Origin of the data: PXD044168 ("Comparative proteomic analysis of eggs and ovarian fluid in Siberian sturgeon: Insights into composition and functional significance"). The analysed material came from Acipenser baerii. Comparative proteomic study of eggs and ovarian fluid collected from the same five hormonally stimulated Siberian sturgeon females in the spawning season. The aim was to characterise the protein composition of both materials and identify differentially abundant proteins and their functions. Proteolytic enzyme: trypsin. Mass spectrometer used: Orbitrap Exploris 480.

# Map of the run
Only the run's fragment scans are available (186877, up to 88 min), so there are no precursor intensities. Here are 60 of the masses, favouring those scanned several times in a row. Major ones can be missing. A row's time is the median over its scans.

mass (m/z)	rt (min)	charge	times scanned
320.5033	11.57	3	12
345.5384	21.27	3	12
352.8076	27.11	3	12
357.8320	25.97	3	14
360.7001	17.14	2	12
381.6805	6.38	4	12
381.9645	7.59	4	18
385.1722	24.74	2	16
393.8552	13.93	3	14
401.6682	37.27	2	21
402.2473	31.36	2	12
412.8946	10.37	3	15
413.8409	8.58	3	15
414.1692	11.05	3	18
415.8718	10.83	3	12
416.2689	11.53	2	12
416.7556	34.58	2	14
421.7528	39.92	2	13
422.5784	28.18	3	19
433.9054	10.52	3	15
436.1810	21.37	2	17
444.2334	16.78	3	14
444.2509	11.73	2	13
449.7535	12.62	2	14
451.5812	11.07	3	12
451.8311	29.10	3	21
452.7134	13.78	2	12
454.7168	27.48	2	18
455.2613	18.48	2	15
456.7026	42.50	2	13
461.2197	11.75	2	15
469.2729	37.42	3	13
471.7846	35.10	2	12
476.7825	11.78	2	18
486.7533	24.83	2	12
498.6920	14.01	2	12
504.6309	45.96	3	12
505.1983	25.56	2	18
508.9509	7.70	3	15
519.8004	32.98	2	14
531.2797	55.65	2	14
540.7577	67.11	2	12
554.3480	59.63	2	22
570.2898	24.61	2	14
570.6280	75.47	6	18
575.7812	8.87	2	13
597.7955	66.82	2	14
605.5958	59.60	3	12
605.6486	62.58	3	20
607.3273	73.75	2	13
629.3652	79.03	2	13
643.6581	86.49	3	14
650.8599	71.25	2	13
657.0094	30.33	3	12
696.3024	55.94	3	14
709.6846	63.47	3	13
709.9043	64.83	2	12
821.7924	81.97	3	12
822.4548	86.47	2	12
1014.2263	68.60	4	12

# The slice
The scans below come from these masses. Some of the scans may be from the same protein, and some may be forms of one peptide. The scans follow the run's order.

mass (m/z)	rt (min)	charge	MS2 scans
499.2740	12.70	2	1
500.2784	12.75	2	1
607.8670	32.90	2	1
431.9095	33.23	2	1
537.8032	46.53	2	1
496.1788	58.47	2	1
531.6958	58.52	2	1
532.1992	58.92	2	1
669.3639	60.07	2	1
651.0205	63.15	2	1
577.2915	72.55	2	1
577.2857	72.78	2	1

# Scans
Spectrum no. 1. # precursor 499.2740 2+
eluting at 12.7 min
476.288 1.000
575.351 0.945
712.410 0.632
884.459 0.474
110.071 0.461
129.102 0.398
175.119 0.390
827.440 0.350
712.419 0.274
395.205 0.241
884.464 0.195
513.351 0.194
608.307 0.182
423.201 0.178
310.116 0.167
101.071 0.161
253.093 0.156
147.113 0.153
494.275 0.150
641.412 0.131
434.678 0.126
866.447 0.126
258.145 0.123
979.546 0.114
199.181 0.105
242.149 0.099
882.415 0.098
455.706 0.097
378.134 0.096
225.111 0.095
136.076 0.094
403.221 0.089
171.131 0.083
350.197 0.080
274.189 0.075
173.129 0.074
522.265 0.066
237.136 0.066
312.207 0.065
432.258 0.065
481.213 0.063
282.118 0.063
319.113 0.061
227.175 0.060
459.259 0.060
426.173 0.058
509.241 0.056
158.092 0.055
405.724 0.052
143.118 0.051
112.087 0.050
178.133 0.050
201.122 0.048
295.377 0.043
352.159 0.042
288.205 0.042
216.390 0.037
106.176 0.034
Explained peaks:
476.29	y4
575.35	y5
712.41	y6
884.46	y8
110.07	immonium H
175.12	y1
827.44	y7
395.21	a4
423.20	b4
310.12	int GDH
253.09	int DH
494.28	a5
866.45	y8-H2O
258.15	a3
403.22	b8-H2O²⁺
173.13	int VT-CO
522.27	b5
237.14	int HV
459.26	y4-NH3
158.09	y1-NH3
143.12	a2
112.09	immonium R-NH3
201.12	int VT
352.16	int DHV
288.21	y2
Best match: LGDHVTSLR
Estimated confidence: near certain, 99%
From: Ferritin (FTH1, A0AAD8FS90, Acipenser oxyrinchus)

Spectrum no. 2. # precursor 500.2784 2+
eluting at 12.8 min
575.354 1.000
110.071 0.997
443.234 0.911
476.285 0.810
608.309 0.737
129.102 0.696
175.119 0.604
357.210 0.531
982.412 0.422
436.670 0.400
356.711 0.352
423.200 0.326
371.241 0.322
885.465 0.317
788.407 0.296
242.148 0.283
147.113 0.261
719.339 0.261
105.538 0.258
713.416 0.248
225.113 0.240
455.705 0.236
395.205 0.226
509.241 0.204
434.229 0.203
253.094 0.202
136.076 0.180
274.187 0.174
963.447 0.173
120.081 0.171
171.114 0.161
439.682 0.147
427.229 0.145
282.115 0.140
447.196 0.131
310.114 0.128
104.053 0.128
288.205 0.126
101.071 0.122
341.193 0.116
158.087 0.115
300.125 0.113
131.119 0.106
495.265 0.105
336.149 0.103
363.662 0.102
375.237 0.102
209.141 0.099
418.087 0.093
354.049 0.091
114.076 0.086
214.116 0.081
Explained peaks:
575.35	y5
110.07	immonium H
476.29	y4
175.12	y1
357.21	y6²⁺ M+1
356.71	y6²⁺
423.20	b4
395.21	a4
171.11	b2
310.11	int GDH
288.21	y2
375.24	y3
Best match: LGDHVTSLR selected as M+2
Estimated confidence: near certain, 99%
From: Ferritin (FTH1, A0AAD8FS90, Acipenser oxyrinchus)

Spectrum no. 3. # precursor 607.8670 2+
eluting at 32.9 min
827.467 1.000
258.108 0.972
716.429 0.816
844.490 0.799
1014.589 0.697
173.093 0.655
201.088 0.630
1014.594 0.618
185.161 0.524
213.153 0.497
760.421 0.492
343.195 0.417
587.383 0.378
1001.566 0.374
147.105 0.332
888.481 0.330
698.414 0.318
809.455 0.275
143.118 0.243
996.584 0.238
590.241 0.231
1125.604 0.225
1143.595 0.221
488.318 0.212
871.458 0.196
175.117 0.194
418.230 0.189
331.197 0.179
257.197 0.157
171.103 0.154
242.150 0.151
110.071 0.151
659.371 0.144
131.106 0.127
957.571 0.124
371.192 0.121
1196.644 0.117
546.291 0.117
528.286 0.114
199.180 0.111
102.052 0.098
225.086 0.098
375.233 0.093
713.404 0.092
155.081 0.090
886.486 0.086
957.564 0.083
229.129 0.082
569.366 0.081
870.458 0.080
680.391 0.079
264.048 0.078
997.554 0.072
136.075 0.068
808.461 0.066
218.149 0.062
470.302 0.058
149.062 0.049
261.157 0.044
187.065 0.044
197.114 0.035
Explained peaks:
760.42	y7
1001.57	y9
888.48	y8
871.46	y8-NH3
418.23	y4
331.20	y3
659.37	y6
546.29	y5
528.29	y5-H2O
870.46	y8-H2O
Best match: VLLQTIQSPSK selected as M+1
Estimated confidence: very likely, 90%
From: Ferritin (FTH1, A0AAD8FS90, Acipenser oxyrinchus)

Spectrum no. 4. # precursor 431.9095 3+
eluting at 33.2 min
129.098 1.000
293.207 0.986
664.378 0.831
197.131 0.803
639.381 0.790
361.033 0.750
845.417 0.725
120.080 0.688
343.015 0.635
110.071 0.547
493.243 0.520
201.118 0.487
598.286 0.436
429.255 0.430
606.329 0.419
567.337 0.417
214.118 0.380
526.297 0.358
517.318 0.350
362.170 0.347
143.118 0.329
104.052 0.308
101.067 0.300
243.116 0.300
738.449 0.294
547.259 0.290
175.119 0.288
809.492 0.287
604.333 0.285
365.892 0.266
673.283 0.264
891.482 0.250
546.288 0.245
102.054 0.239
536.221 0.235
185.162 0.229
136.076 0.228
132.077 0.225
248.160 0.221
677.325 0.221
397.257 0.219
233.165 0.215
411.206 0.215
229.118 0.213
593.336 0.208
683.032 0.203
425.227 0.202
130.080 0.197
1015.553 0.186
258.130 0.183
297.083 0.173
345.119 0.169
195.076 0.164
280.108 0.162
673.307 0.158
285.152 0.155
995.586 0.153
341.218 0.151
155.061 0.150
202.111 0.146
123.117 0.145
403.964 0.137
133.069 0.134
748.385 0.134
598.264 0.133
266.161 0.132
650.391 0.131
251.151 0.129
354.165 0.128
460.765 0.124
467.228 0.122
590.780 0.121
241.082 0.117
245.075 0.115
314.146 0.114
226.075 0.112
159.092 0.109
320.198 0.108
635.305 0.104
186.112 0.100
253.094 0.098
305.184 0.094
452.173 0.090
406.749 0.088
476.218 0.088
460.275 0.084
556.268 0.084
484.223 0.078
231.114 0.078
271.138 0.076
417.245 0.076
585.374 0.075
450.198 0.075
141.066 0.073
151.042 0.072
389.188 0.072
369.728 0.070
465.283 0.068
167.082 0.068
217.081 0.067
Explained peaks:
639.38	y5
110.07	immonium H
526.30	y4
738.45	y6
809.49	y7
102.05	a1
397.26	y3
266.16	y2-H2O
460.77	y8-NH3²⁺
467.23	b4-H2O
320.20	y5²⁺
460.28	y8-H2O²⁺
556.27	b5
369.73	y6²⁺
Best match: ELNQAVLELHK
Estimated confidence: very likely, 90%
From: Ferritin (FTH1, A0AAD8FS90, Acipenser oxyrinchus)

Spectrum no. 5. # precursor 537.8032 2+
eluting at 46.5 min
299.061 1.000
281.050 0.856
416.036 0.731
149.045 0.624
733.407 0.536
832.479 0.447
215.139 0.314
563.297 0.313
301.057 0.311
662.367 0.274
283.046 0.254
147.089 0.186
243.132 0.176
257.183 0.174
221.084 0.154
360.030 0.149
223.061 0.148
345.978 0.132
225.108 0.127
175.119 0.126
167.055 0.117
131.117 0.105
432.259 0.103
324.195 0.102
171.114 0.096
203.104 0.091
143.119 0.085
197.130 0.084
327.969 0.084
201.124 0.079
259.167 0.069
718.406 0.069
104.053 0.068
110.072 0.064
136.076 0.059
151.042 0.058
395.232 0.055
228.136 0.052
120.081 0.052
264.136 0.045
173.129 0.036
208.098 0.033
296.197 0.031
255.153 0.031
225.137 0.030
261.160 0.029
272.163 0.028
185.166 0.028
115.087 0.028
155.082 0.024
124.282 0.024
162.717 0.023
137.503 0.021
Explained peaks:
733.41	y7
832.48	y8
215.14	a2
563.30	y5
662.37	y6
243.13	b2
175.12	y1
432.26	y4
324.20	b3-H2O
104.05	immonium M
395.23	b4-H2O
Best match: ELVAVMSAVR
Estimated confidence: near certain, 99%
From: Leukotriene A(4) hydrolase (LTA4H, A0AAD8DGP4, Acipenser oxyrinchus)

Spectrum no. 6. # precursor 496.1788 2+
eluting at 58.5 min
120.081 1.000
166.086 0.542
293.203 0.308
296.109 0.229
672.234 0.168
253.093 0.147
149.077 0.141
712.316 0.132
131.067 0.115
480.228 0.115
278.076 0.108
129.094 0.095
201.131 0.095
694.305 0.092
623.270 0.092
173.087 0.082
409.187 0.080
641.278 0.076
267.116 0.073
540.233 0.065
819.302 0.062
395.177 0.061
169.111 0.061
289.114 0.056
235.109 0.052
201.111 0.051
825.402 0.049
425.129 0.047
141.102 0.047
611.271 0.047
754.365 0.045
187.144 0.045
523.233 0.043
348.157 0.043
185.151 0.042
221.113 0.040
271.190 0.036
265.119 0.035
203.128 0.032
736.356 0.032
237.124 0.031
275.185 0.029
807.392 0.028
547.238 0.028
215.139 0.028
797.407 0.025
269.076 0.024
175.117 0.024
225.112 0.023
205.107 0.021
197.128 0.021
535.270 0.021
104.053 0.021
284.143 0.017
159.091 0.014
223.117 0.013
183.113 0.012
Explained peaks:
120.08	immonium F
296.11	y2
672.23	y5
819.30	y6
395.18	y3
425.13	int FC(mmts)Q
523.23	y4
Best match: GDFC(mmts)QVC(mmts)K
Estimated confidence: very likely, 85%
Other possibilities: other (long shot, 15%)
From: Pulmonary surfactant-associated protein B (EOD39_0877, A0A444UKV7, Acipenser ruthenus)

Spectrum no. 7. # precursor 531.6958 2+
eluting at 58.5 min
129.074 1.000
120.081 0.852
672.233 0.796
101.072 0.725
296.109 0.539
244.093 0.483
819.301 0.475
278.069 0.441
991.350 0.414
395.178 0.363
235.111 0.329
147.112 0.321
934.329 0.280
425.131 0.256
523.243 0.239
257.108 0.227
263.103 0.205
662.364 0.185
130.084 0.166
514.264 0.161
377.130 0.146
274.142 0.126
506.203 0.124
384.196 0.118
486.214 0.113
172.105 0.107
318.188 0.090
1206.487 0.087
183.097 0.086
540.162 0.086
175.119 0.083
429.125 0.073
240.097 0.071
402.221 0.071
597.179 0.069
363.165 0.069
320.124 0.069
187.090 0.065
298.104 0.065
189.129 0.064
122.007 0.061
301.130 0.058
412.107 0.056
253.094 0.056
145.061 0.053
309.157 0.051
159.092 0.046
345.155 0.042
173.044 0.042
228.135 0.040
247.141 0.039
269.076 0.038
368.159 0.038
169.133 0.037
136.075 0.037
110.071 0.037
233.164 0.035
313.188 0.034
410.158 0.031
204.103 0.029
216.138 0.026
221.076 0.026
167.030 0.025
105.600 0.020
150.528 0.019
Compared with scan 6, the neutral mass is about 71.03 Da heavier. The peaks in common include that scan's y2, y3, y4, y5 and y6.
Explained peaks:
120.08	immonium F
672.23	y5
101.07	a2
296.11	y2
244.09	b3
819.30	y6
991.35	y8
395.18	y3
147.11	y1
934.33	y7
425.13	int FC(mmts)Q
523.24	y4
263.10	int DF
130.08	y1-NH3
377.13	int C(mmts)QV
506.20	y4-NH3
540.16	b5
320.12	int GDF
228.14	int QV
410.16	y6²⁺
Best match: AGDFC(mmts)QVC(mmts)K
Estimated confidence: near certain, 99%
From: Pulmonary surfactant-associated protein B (EOD39_0877, A0A444UKV7, Acipenser ruthenus)

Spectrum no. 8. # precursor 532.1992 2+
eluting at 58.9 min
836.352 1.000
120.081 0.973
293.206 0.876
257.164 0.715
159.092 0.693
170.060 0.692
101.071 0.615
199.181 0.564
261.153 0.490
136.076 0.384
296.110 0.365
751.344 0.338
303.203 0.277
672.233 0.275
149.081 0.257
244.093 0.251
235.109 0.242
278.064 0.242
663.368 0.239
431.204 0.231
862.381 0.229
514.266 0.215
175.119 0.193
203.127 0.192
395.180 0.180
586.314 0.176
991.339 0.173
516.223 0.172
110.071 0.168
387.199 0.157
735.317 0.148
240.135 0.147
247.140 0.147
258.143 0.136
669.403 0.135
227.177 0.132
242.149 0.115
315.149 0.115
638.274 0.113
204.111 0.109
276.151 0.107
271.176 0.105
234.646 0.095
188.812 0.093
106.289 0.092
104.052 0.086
Explained peaks:
120.08	immonium F
101.07	a2
296.11	y2
672.23	y5
244.09	b3
395.18	y3
991.34	y8
Best match: AGDFC(mmts)QVC(mmts)K selected as M+1
Estimated confidence: likely, 75%
Other possibilities: other (long shot, 25%)
From: Pulmonary surfactant-associated protein B (EOD39_0877, A0A444UKV7, Acipenser ruthenus), if the peptide is right

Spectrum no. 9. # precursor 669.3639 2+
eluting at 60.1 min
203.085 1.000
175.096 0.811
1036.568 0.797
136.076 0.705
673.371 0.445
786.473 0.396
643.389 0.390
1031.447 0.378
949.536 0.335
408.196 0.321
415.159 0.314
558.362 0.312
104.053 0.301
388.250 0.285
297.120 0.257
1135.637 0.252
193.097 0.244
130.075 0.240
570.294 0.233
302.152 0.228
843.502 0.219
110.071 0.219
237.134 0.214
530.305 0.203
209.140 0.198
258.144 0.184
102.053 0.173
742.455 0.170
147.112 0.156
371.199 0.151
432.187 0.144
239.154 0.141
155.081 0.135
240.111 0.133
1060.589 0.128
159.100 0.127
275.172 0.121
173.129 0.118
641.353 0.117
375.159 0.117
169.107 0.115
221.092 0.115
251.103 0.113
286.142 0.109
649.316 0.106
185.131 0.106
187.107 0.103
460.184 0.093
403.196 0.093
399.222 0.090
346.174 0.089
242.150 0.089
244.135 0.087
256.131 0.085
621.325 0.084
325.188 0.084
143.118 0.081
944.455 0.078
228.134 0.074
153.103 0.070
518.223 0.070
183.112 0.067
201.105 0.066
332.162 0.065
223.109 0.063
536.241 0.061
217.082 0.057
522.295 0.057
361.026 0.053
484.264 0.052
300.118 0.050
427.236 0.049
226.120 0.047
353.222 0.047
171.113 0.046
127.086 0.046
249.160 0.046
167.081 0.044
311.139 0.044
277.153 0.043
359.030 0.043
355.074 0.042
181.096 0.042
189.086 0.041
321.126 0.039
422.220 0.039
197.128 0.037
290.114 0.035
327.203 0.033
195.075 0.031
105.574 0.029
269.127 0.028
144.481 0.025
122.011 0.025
Explained peaks:
203.09	b2
1036.57	y9
136.08	immonium Y
786.47	y7
949.54	y8
558.36	y5
104.05	immonium M
1135.64	y10
302.15	b3
258.14	y2-NH3
147.11	y1
275.17	y2
286.14	int IDG
399.22	int IDGI
Best match: MAVSYIDGILQK
Estimated confidence: very likely, 90%
From: Pulmonary surfactant-associated protein B (EOD39_0877, A0A444UKV7, Acipenser ruthenus)

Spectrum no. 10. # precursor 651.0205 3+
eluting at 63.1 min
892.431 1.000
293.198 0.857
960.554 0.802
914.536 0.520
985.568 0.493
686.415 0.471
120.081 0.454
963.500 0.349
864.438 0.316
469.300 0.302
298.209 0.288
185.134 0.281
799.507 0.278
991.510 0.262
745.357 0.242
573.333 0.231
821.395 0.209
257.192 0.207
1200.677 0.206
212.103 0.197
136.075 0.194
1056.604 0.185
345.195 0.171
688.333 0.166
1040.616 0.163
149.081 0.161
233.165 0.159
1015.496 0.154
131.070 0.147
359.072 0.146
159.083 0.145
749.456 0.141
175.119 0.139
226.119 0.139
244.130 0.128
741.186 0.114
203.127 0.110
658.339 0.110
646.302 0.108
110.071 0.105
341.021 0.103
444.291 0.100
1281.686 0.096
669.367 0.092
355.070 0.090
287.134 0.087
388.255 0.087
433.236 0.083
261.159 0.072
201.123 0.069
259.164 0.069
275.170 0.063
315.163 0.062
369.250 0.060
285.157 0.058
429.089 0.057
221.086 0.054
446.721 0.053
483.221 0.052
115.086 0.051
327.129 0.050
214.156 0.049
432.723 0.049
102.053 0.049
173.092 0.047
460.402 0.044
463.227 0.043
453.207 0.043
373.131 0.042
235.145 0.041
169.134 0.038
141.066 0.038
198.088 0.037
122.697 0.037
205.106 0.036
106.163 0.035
Explained peaks:
892.43	b8
960.55	y8
120.08	immonium F
963.50	a9
864.44	a8
991.51	b9
745.36	b7
136.08	immonium Y
688.33	b6
749.46	y6
388.26	y3
275.17	y2
446.72	b8²⁺
327.13	int PGN(deam)G
235.15	a2
Best match: YVRPGN(deam)GFVPNFTLLQK
Estimated confidence: likely, 75%
Other possibilities: other (long shot, 25%)
From: Glutathione peroxidase (EOD39_16188, A0A444V6D7, Acipenser ruthenus), if the peptide is right

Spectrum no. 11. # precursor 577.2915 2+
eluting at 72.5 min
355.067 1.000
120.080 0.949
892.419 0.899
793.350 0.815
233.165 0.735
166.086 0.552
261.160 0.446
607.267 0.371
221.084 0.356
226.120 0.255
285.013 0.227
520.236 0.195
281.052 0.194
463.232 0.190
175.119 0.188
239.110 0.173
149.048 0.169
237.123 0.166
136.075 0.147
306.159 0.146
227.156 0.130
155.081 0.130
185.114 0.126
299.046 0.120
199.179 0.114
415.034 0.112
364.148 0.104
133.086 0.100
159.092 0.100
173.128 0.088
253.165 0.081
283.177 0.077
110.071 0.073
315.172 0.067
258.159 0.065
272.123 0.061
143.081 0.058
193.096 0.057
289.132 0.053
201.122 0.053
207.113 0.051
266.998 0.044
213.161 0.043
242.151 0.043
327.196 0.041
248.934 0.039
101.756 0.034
Explained peaks:
120.08	immonium F
892.42	y7
793.35	y6
233.17	a2
261.16	b2
607.27	y5
520.24	y4
175.12	y1
159.09	immonium W
213.16	int IV
Best match: FIVWSPVC(mmts)R selected as M+1
Estimated confidence: near certain, 99%
From: Glutathione peroxidase (EOD39_16188, A0A444V6D7, Acipenser ruthenus)

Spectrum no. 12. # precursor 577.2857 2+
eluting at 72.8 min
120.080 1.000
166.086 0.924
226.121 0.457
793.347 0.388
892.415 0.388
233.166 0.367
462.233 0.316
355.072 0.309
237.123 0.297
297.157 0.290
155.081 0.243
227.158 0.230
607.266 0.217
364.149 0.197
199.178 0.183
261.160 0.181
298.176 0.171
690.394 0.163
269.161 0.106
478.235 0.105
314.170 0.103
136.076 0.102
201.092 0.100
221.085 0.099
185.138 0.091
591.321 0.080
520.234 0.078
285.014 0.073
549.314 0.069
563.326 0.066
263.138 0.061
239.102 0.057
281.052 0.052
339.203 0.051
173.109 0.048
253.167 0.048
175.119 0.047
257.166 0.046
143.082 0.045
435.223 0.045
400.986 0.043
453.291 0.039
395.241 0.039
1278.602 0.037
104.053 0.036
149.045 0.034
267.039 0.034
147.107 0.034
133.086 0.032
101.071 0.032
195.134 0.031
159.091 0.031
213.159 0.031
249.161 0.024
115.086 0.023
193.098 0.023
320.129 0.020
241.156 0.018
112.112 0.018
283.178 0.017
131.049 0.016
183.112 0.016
Explained peaks:
120.08	immonium F
793.35	y6
892.42	y7
233.17	a2
607.27	y5
261.16	b2
520.23	y4
175.12	y1
159.09	immonium W
Best match: FIVWSPVC(mmts)R selected as M+1
Estimated confidence: very likely, 90%
From: Glutathione peroxidase (EOD39_16188, A0A444V6D7, Acipenser ruthenus)

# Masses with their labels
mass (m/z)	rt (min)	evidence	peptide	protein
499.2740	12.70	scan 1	LGDHVTSLR	FTH1
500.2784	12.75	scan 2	LGDHVTSLR selected as M+2	FTH1
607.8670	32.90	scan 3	VLLQTIQSPSK selected as M+1	FTH1
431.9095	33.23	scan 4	ELNQAVLELHK	FTH1
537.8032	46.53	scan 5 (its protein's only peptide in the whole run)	ELVAVMSAVR	LTA4H (rests on one peptide)
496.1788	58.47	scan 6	GDFC(mmts)QVC(mmts)K	Pulmonary surfactant-associated protein B (A0A444UKV7)
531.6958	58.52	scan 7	AGDFC(mmts)QVC(mmts)K	Pulmonary surfactant-associated protein B (A0A444UKV7)
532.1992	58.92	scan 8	AGDFC(mmts)QVC(mmts)K selected as M+1 (uncertain)	Pulmonary surfactant-associated protein B (A0A444UKV7), if the peptide is right
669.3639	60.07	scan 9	MAVSYIDGILQK	Pulmonary surfactant-associated protein B (A0A444UKV7)
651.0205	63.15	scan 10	YVRPGN(deam)GFVPNFTLLQK (uncertain)	Glutathione peroxidase (A0A444V6D7), if the peptide is right
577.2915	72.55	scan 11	FIVWSPVC(mmts)R selected as M+1	Glutathione peroxidase (A0A444V6D7)
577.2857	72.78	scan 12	FIVWSPVC(mmts)R selected as M+1	Glutathione peroxidase (A0A444V6D7)

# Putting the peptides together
- Scans 1, 2, 3 and 4: 3 peptides of Ferritin (FTH1, A0AAD8FS90, Acipenser oxyrinchus). These scans cover residues 78-88, 107-117 and 146-154 of its 176 residues.
- Scans 6, 7 and 9: 3 peptides of Pulmonary surfactant-associated protein B (EOD39_0877, A0A444UKV7, Acipenser ruthenus). These scans cover residues 424-444 of its 541 residues. Scan 8 may belong here too.